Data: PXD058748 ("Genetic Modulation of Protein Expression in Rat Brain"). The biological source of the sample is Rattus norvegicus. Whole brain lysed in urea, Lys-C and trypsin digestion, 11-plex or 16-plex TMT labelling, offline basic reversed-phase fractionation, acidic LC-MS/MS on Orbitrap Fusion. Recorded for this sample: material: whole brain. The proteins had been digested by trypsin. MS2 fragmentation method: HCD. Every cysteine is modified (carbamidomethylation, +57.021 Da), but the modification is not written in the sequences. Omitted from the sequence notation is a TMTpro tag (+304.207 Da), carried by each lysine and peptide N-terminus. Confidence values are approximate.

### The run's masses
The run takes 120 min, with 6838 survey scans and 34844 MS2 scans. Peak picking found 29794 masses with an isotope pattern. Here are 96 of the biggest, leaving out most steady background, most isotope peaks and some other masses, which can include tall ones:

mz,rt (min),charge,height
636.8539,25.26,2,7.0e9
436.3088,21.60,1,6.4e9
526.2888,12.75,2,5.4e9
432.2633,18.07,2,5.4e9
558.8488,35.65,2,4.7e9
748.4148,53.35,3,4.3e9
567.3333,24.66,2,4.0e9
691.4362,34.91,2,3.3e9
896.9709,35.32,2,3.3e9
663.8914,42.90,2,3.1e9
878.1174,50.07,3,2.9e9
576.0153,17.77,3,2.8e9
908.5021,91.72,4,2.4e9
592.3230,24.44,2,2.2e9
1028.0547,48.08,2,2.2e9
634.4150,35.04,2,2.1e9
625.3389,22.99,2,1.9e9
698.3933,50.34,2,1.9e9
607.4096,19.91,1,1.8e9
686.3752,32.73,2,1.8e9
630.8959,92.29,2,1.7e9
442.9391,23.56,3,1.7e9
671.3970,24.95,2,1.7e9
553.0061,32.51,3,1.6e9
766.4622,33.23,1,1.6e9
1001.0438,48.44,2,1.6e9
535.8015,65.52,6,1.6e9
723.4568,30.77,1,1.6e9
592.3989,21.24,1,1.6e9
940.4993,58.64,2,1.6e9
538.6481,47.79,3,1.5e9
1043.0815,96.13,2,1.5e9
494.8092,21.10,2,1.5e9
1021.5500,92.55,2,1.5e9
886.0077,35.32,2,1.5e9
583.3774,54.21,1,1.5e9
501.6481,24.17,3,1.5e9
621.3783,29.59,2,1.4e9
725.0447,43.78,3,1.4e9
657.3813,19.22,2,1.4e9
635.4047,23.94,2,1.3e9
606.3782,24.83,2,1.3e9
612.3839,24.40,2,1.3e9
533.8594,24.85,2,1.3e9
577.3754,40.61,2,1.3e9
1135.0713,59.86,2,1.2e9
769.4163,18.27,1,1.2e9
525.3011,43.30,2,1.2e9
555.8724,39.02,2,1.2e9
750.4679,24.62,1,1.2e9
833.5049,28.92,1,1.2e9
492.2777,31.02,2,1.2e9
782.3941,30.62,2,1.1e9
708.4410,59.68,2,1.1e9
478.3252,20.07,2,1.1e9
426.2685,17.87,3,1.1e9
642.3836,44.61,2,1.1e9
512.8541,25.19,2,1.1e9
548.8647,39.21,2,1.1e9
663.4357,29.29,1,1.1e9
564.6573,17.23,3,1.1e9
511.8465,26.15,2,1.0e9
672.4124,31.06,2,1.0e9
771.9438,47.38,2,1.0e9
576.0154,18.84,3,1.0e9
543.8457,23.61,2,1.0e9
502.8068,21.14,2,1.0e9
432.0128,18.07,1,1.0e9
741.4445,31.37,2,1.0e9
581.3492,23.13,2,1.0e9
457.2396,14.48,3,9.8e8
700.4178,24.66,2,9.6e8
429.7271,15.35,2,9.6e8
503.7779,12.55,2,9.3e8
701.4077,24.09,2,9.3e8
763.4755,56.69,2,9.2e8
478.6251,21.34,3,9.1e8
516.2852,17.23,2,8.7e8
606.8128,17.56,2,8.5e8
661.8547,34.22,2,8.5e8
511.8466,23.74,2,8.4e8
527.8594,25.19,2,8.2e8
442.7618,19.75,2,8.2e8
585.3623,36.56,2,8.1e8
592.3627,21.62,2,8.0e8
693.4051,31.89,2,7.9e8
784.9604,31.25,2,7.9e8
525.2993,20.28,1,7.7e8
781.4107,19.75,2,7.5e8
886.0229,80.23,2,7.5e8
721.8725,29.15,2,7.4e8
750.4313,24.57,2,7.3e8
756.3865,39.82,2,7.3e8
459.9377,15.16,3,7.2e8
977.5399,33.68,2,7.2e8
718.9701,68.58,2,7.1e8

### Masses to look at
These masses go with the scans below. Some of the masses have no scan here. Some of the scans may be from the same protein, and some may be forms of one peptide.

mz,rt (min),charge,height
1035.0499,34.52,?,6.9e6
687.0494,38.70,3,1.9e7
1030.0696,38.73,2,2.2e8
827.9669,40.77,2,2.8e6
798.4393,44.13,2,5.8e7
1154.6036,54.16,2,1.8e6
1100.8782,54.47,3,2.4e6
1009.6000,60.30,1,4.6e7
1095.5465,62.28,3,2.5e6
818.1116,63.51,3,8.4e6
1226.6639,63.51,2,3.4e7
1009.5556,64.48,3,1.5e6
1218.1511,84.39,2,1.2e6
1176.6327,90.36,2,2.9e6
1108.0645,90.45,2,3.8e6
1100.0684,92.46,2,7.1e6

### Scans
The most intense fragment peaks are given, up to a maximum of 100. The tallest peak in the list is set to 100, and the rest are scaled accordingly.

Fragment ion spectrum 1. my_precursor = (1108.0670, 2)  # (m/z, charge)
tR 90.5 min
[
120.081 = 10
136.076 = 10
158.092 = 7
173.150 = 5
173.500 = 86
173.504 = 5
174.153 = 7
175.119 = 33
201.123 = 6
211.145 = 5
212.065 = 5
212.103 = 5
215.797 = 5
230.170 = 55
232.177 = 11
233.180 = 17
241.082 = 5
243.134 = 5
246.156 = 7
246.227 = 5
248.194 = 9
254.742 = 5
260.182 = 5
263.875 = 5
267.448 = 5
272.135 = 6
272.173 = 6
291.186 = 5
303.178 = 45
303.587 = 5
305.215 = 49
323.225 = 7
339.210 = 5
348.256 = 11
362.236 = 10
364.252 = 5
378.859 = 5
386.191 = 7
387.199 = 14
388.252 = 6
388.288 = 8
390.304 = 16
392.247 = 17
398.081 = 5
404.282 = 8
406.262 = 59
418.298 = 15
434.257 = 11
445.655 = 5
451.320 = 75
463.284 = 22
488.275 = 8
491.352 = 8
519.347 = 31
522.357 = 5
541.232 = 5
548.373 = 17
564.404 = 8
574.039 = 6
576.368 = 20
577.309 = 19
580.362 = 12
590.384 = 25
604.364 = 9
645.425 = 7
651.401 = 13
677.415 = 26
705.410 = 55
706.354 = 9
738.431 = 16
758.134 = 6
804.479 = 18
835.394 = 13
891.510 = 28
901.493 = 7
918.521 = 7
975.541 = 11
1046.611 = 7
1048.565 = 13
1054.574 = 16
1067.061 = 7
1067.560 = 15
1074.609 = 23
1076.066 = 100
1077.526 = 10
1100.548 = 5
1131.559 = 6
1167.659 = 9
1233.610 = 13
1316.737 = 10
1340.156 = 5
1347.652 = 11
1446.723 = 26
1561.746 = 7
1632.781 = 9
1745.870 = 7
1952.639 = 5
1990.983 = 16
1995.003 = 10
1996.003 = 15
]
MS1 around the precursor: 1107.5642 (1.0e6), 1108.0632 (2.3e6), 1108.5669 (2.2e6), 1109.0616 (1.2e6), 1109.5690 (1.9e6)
Best candidate: TLADVNGVIEEEFTM[Oxidation]AR - 99%
Source protein: Kinesin heavy chain isoform 5C (Kif5c, P56536)
Annotation: y1 (175.119); y2 (246.156); b1 (406.262); b2 (519.347); b3 (590.384); b4 (705.410); b5 (804.479); b6 (918.521); b7 (975.541); b8 (1074.609); b10 (1316.737); y1-NH3 (158.092); y5-CH4SO (577.309); y6-CH4SO (706.354); y7-CH4SO (835.394); y9-CH4SO (1077.526); y11-CH4SO (1233.610); y12-CH4SO (1347.652); y13-CH4SO (1446.723); y14-CH4SO (1561.746); y15-CH4SO (1632.781); y16-CH4SO (1745.870); b6-NH3 (901.493); a2 (491.352); a4 (677.415); a8 (1046.611); prec-CH4SO^2 (1076.066); Imm-F (120.081); tag ion (305.215)

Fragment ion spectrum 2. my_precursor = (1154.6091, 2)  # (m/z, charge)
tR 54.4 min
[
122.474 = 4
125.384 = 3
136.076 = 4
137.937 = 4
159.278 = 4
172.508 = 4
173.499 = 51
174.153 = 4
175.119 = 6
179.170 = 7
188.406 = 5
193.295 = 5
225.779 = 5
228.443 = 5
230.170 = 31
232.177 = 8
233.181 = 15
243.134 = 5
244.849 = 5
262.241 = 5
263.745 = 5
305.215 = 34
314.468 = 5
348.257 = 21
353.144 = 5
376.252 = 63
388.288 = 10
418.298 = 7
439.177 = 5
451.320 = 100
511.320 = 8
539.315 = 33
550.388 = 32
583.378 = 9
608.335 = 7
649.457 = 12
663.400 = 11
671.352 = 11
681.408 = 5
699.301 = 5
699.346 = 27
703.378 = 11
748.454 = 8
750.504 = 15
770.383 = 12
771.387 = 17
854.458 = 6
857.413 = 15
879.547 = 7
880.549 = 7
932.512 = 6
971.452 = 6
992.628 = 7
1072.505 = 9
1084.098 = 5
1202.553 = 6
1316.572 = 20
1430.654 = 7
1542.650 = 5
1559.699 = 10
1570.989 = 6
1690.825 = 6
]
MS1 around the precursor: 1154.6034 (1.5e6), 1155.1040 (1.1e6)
Best candidate: AYCASNTEDLETVVK - 90%
Source protein: Protein ABHD1 (Abhd1, Q5RK23)
Annotation: y1 (451.320); y2 (550.388); y3 (649.457); y4 (750.504); y5 (879.547); y6 (992.628); b1 (376.252); b2 (539.315); b3 (699.346); b4 (770.383); b5 (857.413); b6 (971.452); b7 (1072.505); b9 (1316.572); a1 (348.257); a2 (511.320); a3 (671.352); internal LE (243.134); Imm-Y (136.076); tag ion (305.215); y5 13C (880.549)

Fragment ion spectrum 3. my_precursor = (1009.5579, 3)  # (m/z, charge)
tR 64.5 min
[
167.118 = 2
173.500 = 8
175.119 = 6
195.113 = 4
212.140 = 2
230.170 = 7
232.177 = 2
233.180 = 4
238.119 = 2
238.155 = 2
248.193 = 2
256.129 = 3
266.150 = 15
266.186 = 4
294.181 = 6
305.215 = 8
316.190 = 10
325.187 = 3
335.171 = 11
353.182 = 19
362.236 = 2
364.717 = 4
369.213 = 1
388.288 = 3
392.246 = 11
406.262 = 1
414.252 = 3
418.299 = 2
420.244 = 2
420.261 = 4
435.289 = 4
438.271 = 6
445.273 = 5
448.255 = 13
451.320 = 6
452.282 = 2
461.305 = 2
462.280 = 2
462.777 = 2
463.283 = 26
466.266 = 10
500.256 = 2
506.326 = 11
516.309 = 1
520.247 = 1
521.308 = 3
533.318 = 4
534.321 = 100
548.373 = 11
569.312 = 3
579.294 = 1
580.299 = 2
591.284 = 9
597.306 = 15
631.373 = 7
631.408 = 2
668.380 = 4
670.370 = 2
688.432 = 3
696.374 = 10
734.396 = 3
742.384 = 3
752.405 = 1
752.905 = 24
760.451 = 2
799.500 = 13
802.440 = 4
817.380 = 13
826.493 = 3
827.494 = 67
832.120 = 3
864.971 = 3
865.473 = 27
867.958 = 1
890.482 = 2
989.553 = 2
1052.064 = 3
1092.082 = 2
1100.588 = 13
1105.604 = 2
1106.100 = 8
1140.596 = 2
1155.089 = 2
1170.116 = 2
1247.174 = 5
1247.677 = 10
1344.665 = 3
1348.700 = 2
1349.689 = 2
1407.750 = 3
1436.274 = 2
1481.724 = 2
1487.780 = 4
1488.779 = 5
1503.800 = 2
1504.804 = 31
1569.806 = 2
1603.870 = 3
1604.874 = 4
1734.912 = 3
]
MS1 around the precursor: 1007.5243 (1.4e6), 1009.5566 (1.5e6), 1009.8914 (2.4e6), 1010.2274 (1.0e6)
Best candidate: SAAPPVPPASLMVPGTKPEAGSNSR - 99%
Source protein: Microtubule-associated serine/threonine-protein kinase 1 (Mast1, Q810W7)
Annotation: y1 (175.119); y5 (520.247); y6 (591.284); y8 (817.380); y11 (1407.750); y12 (1504.804); y12^2 (752.905); y13 (1603.870); y13^2 (802.440); y14 (1734.912); y14^2 (867.958); y18^2 (1052.064); y19^2 (1100.588); y22^2 (1247.174); b1 (392.246); b2 (463.283); b3 (534.321); b4 (631.373); b6 (827.494); y12-NH3 (1487.780); y19-NH3^2 (1092.082); b2-H2O (445.273); b3-H2O (516.309); a2 (435.289); a3 (506.326); a6 (799.500); internal PP-CO (167.118); internal PP (195.113); internal PAS-H2O (238.119); internal PAS (256.129); internal APP (266.150); internal PPV (294.181); internal PPAS (353.182); internal PASL (369.213); internal PPASL (466.266); internal PASLM (500.256); internal PPASLM (597.306); internal TKP (631.408); internal PGTK (688.432); internal TKPE (760.451); tag ion (305.215); y22^2 13C (1247.677); y12-NH3 13C (1488.779); y13 13C (1604.874)

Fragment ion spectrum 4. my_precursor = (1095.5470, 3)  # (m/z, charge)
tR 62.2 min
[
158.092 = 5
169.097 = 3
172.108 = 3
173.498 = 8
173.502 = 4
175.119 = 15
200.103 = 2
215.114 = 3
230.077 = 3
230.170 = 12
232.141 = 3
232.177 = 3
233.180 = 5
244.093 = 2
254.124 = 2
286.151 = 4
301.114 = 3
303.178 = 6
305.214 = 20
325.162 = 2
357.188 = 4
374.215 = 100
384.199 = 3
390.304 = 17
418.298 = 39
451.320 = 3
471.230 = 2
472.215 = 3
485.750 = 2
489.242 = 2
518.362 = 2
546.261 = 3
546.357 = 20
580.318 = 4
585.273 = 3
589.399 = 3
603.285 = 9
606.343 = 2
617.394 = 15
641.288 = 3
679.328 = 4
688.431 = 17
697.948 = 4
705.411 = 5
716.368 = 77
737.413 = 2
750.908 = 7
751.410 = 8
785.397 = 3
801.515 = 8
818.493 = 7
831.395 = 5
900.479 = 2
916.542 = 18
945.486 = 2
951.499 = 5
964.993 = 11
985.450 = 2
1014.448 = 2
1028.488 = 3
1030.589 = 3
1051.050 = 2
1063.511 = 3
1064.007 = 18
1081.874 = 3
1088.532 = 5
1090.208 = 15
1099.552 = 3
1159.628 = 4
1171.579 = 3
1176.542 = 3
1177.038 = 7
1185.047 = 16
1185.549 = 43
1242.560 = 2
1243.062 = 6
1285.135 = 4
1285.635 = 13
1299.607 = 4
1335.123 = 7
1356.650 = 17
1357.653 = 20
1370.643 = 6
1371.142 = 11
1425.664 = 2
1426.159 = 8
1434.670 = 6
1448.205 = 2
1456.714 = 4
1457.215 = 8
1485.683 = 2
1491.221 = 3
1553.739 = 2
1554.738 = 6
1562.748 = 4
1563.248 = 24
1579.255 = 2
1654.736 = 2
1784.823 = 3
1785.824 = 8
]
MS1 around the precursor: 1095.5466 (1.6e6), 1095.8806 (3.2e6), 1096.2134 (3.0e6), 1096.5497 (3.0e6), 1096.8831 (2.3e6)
Best candidate: LQAALDNEAGGRPAMEPGNGSLDLGGDAAGR - 99%
Source protein: Heterogeneous nuclear ribonucleoprotein U (Hnrnpu, Q6IMY8)
Annotation: y1 (175.119); y2 (232.141); y3 (303.178); y4 (374.215); y5 (489.242); y6 (546.261); y7 (603.285); y8 (716.368); y9 (831.395); y12 (1088.532); y15 (1356.650); y16 (1485.683); y19 (1784.823); y23^2 (1063.511); y25^2 (1185.047); y26^2 (1242.560); b1 (418.298); b2 (546.357); b3 (617.394); b4 (688.431); b5 (801.515); b6 (916.542); b7 (1030.589); b8 (1159.628); b12^2 (750.908); b15^2 (900.479); b16^2 (964.993); b23^2 (1285.135); y1-NH3 (158.092); y2-NH3 (215.114); y3-NH3 (286.151); y4-NH3 (357.188); y5-H2O (471.230); y5-NH3 (472.215); y7-H2O (585.273); y13-NH3 (1185.549); y25-NH3^2 (1176.542); y30-NH3^2 (1425.664); a1 (390.304); a2 (518.362); a3 (589.399); internal PA (169.097); internal QA-CO (172.108); internal QA (200.103); internal DN (230.077); internal NE (244.093); internal GGDA (301.114); tag ion (305.214); b12^2 13C (751.410); y25-NH3^2 13C (1177.038); y26^2 13C (1243.062); y15 13C (1357.653)

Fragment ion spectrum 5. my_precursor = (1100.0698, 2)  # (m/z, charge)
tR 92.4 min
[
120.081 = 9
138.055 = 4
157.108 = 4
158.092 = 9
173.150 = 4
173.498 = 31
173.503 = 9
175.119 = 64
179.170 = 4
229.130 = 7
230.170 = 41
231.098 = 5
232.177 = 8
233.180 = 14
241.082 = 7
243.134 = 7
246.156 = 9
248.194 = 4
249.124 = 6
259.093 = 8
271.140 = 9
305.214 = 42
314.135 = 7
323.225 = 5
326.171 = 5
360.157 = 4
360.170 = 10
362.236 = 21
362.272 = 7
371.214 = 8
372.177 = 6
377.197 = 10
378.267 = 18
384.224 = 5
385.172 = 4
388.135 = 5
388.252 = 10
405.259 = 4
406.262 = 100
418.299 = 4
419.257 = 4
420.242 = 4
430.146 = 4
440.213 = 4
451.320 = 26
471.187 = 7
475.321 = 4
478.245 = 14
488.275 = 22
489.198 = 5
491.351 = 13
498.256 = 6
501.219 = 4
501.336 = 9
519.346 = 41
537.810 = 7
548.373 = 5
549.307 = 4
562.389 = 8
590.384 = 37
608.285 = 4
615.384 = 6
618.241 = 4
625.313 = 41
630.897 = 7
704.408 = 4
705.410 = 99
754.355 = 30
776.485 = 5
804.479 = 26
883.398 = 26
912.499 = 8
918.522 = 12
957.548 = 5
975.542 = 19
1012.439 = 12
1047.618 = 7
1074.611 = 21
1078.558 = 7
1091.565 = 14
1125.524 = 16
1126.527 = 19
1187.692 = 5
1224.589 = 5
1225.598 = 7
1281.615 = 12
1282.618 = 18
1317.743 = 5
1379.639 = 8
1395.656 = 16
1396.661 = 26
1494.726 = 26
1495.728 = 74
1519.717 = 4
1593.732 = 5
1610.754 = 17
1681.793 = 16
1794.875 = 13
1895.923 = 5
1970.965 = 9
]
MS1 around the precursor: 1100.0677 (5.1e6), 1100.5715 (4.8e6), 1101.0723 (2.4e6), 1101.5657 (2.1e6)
Compared with scan 1, the neutral mass is about 15.99 Da lighter. The peaks in common include that scan's b3, b4, b5, b6, b7, b8, y1 and y2.
Best candidate: TLADVNGVIEEEFTMAR - 99%
Source protein: Kinesin heavy chain isoform 5C (Kif5c, P56536)
Annotation: y1 (175.119); y2 (246.156); y3 (377.197); y4 (478.245); y5 (625.313); y6 (754.355); y7 (883.398); y8 (1012.439); y9 (1125.524); y10 (1224.589); y11 (1281.615); y12 (1395.656); y13 (1494.726); b1 (406.262); b2 (519.346); b3 (590.384); b4 (705.410); b5 (804.479); b6 (918.522); b7 (975.542); b8 (1074.611); b9 (1187.692); y1-H2O (157.108); y1-NH3 (158.092); y2-NH3 (229.130); y3-NH3 (360.170); y5-NH3 (608.285); b2-H2O (501.336); a1 (378.267); a2 (491.351); a3 (562.389); a5 (776.485); prec-NH3^2 (1091.565); internal EE-CO (231.098); internal EE-H2O (241.082); internal IE (243.134); internal FT (249.124); internal EE (259.093); internal VNG (271.140); internal IEE (372.177); internal NGVI (384.224); internal EEE (388.135); internal IEEE (501.219); Imm-F (120.081); tag ion (305.214); y9 13C (1126.527); y11 13C (1282.618); y12 13C (1396.661)

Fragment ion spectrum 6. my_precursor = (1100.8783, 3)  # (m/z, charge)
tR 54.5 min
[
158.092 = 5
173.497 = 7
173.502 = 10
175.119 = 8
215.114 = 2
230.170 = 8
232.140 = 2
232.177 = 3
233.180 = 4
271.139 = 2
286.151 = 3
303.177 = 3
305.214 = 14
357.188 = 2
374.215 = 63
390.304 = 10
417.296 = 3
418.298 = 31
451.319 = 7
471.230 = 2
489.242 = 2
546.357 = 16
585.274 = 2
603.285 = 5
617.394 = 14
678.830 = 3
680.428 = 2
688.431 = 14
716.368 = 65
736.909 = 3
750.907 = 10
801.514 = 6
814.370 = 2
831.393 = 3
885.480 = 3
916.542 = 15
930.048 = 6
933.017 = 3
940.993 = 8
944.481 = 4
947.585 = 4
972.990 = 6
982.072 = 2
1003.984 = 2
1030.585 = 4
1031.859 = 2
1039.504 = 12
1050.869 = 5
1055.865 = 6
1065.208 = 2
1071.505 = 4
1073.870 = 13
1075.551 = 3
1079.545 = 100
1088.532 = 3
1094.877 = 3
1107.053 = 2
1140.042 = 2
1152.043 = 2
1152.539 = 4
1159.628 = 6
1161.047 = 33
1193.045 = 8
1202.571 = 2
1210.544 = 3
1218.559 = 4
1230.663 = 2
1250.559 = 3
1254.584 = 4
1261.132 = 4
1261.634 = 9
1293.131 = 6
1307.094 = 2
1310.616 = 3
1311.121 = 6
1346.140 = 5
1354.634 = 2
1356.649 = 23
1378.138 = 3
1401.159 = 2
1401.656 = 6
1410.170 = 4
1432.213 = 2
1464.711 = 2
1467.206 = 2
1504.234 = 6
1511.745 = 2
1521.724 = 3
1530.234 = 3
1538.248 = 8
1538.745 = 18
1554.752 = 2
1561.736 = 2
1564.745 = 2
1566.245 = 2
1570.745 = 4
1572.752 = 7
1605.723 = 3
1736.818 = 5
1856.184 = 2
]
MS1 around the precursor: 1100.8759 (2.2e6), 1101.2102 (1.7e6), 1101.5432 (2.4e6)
Against scan 4, this peptide measures about 15.99 Da heavier. Recurring here: that scan's y3, y4, y5, y7, y8, y9, y12 and y15. Moved by the same mass, divided by the ion's charge: that scan's b16^2 to 972.990, b23^2 to 1293.131, y23^2 to 1071.505, y25^2 to 1193.045, y26^2 to 1250.559.
Best candidate: LQAALDNEAGGRPAM[Oxidation]EPGNGSLDLGGDAAGR - 99%
Source protein: Heterogeneous nuclear ribonucleoprotein U (Hnrnpu, Q6IMY8)
Annotation: y1 (175.119); y2 (232.140); y3 (303.177); y4 (374.215); y5 (489.242); y7 (603.285); y8 (716.368); y9 (831.393); y10 (944.481); y12 (1088.532); y13 (1202.571); y15 (1356.649); y15^2 (678.830); y23^2 (1071.505); y25^2 (1193.045); y26^2 (1250.559); y27^2 (1307.094); y29^2 (1378.138); b1 (418.298); b2 (546.357); b3 (617.394); b4 (688.431); b5 (801.514); b6 (916.542); b7 (1030.585); b8 (1159.628); b9 (1230.663); b12^2 (750.907); b16^2 (972.990); b19^2 (1107.053); b23^2 (1293.131); y1-NH3 (158.092); y2-NH3 (215.114); y3-NH3 (286.151); y4-NH3 (357.188); y5-H2O (471.230); y7-H2O (585.274); y9-NH3 (814.370); y19-CH4SO (1736.818); y23-CH4SO^2 (1039.504); y25-CH4SO^2 (1161.047); y26-CH4SO^2 (1218.559); y29-CH4SO^2 (1346.140); b30-H2O^2 (1554.752); a1 (390.304); prec-CH4SO^3 (1079.545); prec-H2O^3 (1094.877); internal QAA (271.139); tag ion (305.214)

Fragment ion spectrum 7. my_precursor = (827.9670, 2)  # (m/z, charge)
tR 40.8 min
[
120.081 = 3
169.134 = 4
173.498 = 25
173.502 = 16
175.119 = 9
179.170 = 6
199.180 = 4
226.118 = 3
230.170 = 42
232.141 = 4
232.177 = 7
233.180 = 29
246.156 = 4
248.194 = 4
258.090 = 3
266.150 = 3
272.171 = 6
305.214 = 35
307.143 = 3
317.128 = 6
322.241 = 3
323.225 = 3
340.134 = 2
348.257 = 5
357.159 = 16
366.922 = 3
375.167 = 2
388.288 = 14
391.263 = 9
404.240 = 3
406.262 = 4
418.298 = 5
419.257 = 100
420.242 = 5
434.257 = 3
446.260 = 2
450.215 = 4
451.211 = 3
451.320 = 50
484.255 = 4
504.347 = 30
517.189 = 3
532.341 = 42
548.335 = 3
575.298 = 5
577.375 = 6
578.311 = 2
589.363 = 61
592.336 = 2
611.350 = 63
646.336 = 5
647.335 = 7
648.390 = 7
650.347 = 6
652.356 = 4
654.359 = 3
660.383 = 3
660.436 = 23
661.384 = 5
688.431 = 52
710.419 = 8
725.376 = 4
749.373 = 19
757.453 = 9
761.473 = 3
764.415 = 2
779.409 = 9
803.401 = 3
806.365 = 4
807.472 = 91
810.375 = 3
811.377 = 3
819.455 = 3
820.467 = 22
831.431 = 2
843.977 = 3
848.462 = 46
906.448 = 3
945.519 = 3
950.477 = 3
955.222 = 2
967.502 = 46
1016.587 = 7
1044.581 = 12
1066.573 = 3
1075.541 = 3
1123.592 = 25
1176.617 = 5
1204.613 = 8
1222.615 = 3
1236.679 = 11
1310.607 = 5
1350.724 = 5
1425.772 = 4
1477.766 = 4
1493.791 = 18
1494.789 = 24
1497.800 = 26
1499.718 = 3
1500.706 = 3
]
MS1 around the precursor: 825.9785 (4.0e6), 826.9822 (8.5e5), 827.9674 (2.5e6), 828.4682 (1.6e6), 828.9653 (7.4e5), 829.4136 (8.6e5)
Best candidate: NIGVCPVCK - 99%
Source protein: TRAF-type zinc finger domain-containing protein 1 (Trafd1, Q99MM4)
Annotation: y1 (451.320); y2 (611.350); y3 (710.419); y4 (807.472); y4^2 (404.240); y5 (967.502); y5^2 (484.255); y6 (1066.573); y7 (1123.592); y8 (1236.679); b1 (419.257); b2 (532.341); b3 (589.363); b4 (688.431); b5 (848.462); b6 (945.519); b7 (1044.581); b8 (1204.613); y5-NH3 (950.477); b5-NH3 (831.431); a1 (391.263); a2 (504.347); a4 (660.436); a5 (820.467); a7 (1016.587); a8 (1176.617); prec-NH3^2 (819.455); internal CP (258.090); internal GVC (317.128); internal VCP (357.159); internal CPVC (517.189); tag ion (305.214)

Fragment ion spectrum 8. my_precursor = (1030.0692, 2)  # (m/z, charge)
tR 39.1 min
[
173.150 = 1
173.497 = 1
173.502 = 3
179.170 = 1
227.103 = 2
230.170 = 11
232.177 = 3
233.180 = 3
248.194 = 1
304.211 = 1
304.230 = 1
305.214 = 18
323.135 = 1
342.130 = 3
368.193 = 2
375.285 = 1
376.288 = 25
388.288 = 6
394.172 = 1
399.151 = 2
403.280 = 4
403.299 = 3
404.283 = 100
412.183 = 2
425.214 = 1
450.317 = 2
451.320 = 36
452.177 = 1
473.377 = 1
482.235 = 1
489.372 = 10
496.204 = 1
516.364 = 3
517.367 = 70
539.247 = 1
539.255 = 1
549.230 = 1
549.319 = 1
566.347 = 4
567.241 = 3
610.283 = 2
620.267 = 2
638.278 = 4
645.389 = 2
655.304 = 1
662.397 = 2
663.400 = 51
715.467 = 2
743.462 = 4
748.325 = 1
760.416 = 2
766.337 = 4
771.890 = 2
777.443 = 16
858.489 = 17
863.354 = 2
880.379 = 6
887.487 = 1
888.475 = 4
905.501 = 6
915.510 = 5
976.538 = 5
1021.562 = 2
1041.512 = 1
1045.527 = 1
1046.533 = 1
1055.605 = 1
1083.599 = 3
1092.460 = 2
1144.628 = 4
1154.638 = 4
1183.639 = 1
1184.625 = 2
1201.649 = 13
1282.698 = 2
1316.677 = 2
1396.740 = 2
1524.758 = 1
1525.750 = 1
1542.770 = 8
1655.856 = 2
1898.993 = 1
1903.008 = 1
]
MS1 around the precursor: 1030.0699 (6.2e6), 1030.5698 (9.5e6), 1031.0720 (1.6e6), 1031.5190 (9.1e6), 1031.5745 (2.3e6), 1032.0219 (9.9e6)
Best candidate: VIPEDGPAAQNPDK - 99%
Source protein: 2-oxoglutarate dehydrogenase complex component E1 (Ogdh, Q5XI78)
Annotation: y1 (451.320); y2 (566.347); y3 (663.400); y4 (777.443); y5 (905.501); y6 (976.538); y8 (1144.628); y9 (1201.649); y10 (1316.677); y12 (1542.770); y12^2 (771.890); y13 (1655.856); b1 (404.283); b2 (517.367); b4 (743.462); b5 (858.489); b6 (915.510); b8 (1083.599); b9 (1154.638); b10 (1282.698); b11 (1396.740); y2-NH3 (549.319); y3-H2O (645.389); y4-NH3 (760.416); y5-H2O (887.487); y5-NH3 (888.475); y9-H2O (1183.639); y9-NH3 (1184.625); y12-H2O (1524.758); y12-NH3 (1525.750); a1 (376.288); a2 (489.372); a4 (715.467); a8 (1055.605); prec-NH3^2 (1021.562); internal PE (227.103); internal PED (342.130); internal PAAQ (368.193); internal PEDG (399.151); internal PAAQN (482.235); internal PEDGP (496.204); internal PEDGPA (567.241); tag ion (305.214)

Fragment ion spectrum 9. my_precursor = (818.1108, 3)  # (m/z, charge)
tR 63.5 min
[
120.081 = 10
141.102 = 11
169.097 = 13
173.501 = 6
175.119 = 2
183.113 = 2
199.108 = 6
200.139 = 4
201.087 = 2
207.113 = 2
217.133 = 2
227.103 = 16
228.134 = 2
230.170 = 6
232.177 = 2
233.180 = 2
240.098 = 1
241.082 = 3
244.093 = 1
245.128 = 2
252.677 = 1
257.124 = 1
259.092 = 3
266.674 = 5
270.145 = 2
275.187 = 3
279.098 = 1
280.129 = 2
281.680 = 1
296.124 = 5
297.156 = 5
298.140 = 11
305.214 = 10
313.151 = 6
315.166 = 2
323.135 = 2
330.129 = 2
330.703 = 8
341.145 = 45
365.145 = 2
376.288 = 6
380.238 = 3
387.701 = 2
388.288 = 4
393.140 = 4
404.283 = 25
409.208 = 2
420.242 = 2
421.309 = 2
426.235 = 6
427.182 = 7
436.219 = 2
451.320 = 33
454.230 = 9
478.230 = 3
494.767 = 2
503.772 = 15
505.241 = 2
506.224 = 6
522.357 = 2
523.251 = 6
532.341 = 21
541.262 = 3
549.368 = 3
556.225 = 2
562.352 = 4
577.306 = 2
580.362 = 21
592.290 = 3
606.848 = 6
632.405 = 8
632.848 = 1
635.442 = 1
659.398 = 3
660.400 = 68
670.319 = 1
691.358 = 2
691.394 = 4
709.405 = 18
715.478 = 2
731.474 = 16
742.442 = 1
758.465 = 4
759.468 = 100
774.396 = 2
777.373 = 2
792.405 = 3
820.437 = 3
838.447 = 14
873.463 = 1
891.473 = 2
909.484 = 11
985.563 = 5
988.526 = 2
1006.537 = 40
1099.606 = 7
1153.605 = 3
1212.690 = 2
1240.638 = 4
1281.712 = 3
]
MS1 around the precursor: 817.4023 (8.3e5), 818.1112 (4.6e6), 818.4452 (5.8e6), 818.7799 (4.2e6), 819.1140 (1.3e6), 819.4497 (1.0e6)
Best candidate: VQQVPENISFPAEEEK - 99%
Source protein: Isoleucine--tRNA ligase, cytoplasmic (Iars1, F1LS86)
Annotation: y1 (451.320); y2 (580.362); y3 (709.405); y4 (838.447); y5 (909.484); y6 (1006.537); y6^2 (503.772); y7 (1153.605); y7^2 (577.306); y8 (1240.638); b1 (404.283); b2 (532.341); b3 (660.400); b4 (759.468); b6 (985.563); b7 (1099.606); b8 (1212.690); y2-H2O (562.352); y2-H2O^2 (281.680); y3-H2O (691.394); y4-H2O (820.437); y5-H2O (891.473); y6-H2O (988.526); y6-H2O^2 (494.767); b4-NH3 (742.442); b9-H2O (1281.712); a1 (376.288); a3 (632.405); a4 (731.474); internal PA-CO (141.102); internal PA (169.097); internal PE-CO (199.108); internal QV-CO (200.139); internal AE (201.087); internal FP-CO (217.133); internal PE (227.103); internal QV (228.134); internal EE-H2O (241.082); internal EN (244.093); internal FP (245.128); internal QQ (257.124); internal EE (259.092); internal PAE-H2O (280.129); internal NIS-H2O (297.156); internal PAE (298.140); internal NIS (315.166); internal PEN-H2O (323.135); internal AEE (330.129); internal PEN (341.145); internal PAEE (427.182); internal QVPE (454.230); internal PENIS (541.262); internal PAEEE (556.225); Imm-F (120.081); tag ion (305.214)

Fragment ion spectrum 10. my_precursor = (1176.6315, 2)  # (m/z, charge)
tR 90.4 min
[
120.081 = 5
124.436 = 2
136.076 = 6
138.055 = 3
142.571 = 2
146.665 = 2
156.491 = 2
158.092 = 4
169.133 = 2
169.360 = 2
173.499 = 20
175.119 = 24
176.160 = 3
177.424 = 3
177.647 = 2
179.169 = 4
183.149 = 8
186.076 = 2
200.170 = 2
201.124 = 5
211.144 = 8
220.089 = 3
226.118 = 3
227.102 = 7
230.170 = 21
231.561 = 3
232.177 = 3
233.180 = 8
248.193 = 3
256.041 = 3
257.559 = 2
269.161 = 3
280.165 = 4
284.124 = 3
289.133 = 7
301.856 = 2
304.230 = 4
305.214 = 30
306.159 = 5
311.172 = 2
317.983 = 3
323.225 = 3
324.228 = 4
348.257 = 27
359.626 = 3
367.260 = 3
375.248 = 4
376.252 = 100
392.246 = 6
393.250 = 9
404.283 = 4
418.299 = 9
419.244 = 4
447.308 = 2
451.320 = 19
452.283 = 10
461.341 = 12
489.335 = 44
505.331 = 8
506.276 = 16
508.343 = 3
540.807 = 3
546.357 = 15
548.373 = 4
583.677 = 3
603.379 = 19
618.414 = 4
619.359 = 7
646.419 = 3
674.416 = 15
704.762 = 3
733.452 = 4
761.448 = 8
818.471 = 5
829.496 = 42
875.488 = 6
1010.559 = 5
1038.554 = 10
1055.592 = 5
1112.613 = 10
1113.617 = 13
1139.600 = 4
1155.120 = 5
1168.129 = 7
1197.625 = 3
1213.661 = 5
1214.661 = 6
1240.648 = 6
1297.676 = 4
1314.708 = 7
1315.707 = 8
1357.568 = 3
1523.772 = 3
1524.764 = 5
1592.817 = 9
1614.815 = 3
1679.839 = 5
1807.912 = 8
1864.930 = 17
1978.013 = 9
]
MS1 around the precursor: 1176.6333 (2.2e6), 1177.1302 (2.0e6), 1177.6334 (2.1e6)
Best candidate: ALGGASGGYTTGPEPLISLMR - 99%
Source protein: Glycine C-acetyltransferase (Gcat, A0A0G2K2Q2)
Annotation: y1 (175.119); y2 (306.159); y3 (419.244); y4 (506.276); y5 (619.359); y7 (829.496); y9 (1055.592); y10 (1112.613); y11 (1213.661); y12 (1314.708); b1 (376.252); b2 (489.335); b3 (546.357); b4 (603.379); b5 (674.416); b6 (761.448); b7 (818.471); b8 (875.488); b9 (1038.554); b10 (1139.600); b11 (1240.648); b12 (1297.676); b14 (1523.772); y1-NH3 (158.092); y2-NH3 (289.133); a1 (348.257); a2 (461.341); a5 (646.419); a6 (733.452); a9 (1010.559); prec-NH3^2 (1168.129); internal PL-CO (183.149); internal IS (201.124); internal PL (211.144); internal PE (227.102); internal GPE (284.124); internal PLI (324.228); Imm-Y (136.076); tag ion (305.214); y10 13C (1113.617); y11 13C (1214.661); y12 13C (1315.707); b14 13C (1524.764)

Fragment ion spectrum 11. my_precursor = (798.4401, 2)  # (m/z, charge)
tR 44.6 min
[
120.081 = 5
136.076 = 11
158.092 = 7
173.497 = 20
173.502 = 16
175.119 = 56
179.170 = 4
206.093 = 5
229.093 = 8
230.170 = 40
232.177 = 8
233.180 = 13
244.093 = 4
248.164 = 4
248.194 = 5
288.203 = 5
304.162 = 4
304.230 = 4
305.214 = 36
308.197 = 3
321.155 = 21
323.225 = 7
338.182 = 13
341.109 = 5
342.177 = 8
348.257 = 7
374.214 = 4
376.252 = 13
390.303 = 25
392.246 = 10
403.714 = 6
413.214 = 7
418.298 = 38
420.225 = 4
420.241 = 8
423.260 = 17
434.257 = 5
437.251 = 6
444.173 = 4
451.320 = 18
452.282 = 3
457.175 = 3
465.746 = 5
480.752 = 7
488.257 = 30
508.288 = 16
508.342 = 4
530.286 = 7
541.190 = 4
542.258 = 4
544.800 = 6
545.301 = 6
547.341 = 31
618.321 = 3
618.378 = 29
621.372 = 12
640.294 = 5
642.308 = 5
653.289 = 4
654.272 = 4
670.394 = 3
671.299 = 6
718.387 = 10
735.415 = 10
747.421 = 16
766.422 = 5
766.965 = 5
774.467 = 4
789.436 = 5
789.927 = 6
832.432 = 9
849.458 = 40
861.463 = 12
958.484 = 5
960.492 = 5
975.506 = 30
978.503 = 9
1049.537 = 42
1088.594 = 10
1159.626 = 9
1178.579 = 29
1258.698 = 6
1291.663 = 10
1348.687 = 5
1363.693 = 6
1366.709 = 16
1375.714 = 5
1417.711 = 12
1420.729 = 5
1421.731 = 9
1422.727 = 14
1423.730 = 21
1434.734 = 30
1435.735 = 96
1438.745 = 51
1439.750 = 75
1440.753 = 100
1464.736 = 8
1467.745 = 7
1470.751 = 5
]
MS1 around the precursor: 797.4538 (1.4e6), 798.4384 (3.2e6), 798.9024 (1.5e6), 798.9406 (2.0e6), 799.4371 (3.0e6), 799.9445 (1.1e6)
Best candidate: LEAENNLAVYR - 99%
Source protein: Glial fibrillary acidic protein (Gfap, P47819)
Annotation: y1 (175.119); y2 (338.182); y3 (437.251); y4 (508.288); y5 (621.372); y6 (735.415); y7 (849.458); y8 (978.503); y9 (1049.537); y10 (1178.579); b1 (418.298); b2 (547.341); b3 (618.378); b4 (747.421); b5 (861.463); b6 (975.506); b7 (1088.594); b8 (1159.626); b9 (1258.698); y1-NH3 (158.092); y2-NH3 (321.155); y3-NH3 (420.225); y6-NH3 (718.387); y7-NH3 (832.432); y8-H2O (960.492); y8-H2O^2 (480.752); b6-NH3 (958.484); a1 (390.303); prec-H2O^2 (789.436); prec-NH3^2 (789.927); internal NNL (342.177); internal NNLA (413.214); internal EAEN (444.173); Imm-Y (136.076); tag ion (305.214)

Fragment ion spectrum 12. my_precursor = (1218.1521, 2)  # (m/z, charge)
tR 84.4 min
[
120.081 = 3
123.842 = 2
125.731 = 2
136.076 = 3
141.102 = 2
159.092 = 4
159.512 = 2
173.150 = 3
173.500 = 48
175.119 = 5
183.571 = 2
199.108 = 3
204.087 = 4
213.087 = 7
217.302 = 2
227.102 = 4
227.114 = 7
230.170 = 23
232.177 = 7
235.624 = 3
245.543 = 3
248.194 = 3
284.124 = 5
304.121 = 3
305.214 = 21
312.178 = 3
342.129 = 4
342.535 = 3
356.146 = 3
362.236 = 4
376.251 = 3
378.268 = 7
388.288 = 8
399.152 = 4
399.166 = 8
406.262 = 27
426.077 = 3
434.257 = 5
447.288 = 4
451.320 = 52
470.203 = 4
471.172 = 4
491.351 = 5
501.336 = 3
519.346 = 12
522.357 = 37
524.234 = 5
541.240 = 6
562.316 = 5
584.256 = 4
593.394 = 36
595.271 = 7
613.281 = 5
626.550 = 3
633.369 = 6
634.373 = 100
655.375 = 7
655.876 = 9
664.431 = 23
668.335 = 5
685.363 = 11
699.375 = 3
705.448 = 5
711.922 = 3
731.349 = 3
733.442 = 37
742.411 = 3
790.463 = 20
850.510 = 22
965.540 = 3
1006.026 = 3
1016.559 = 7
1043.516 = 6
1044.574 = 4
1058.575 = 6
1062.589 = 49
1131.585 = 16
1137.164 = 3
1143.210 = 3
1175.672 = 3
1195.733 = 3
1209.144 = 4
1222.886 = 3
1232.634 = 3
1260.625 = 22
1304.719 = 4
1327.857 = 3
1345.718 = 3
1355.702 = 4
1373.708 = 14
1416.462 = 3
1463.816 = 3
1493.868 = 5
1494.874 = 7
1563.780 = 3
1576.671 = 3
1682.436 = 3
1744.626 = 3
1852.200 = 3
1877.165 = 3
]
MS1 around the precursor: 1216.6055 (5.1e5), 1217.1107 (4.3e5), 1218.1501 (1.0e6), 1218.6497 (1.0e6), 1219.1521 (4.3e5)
Best candidate: TLDVGPEDELPDWAAAK - 99%
Source protein: Phosphorylase b kinase gamma catalytic chain, liver/testis isoform (Phkg2, P31325)
Annotation: y1 (451.320); y2 (522.357); y3 (593.394); y4 (664.431); y5 (850.510); y6 (965.540); y7 (1062.589); y8 (1175.672); y9 (1304.719); b1 (406.262); b2 (519.346); b3 (634.373); b4 (733.442); b5 (790.463); b7 (1016.559); b8 (1131.585); b9 (1260.625); b10 (1373.708); y7-H2O (1044.574); b2-H2O (501.336); b10-H2O (1355.702); a1 (378.268); a2 (491.351); a4 (705.448); a9 (1232.634); a10 (1345.718); prec-H2O^2 (1209.144); internal PE-CO (199.108); internal PD (213.087); internal PE (227.102); internal GPE (284.124); internal PED (342.129); internal GPED (399.152); internal PDW (399.166); internal PDWA (470.203); internal PEDE (471.172); internal PDWAA (541.240); internal PEDEL (584.256); Imm-W (159.092); tag ion (305.214)

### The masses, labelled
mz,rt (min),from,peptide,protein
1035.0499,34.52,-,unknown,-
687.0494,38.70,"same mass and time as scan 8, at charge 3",VIPEDGPAAQNPDK,Ogdh
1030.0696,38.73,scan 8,VIPEDGPAAQNPDK,Ogdh
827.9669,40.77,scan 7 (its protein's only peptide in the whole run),NIGVCPVCK,Trafd1 (rests on one peptide)
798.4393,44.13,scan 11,LEAENNLAVYR,Gfap
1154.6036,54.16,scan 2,AYCASNTEDLETVVK,Abhd1
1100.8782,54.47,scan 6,LQAALDNEAGGRPAM[Oxidation]EPGNGSLDLGGDAAGR,Hnrnpu
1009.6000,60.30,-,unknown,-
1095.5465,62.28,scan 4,LQAALDNEAGGRPAMEPGNGSLDLGGDAAGR,Hnrnpu
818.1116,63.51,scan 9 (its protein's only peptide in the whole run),VQQVPENISFPAEEEK,Iars1 (rests on one peptide)
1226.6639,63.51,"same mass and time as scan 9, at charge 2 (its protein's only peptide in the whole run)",VQQVPENISFPAEEEK,Iars1 (rests on one peptide)
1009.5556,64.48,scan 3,SAAPPVPPASLMVPGTKPEAGSNSR,Mast1
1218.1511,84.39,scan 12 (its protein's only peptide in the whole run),TLDVGPEDELPDWAAAK,Phkg2 (rests on one peptide)
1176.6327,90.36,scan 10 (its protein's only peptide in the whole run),ALGGASGGYTTGPEPLISLMR,Gcat (rests on one peptide)
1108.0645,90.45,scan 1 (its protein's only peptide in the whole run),TLADVNGVIEEEFTM[Oxidation]AR,Kif5c (rests on one peptide)
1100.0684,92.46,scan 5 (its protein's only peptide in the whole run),TLADVNGVIEEEFTMAR,Kif5c (rests on one peptide)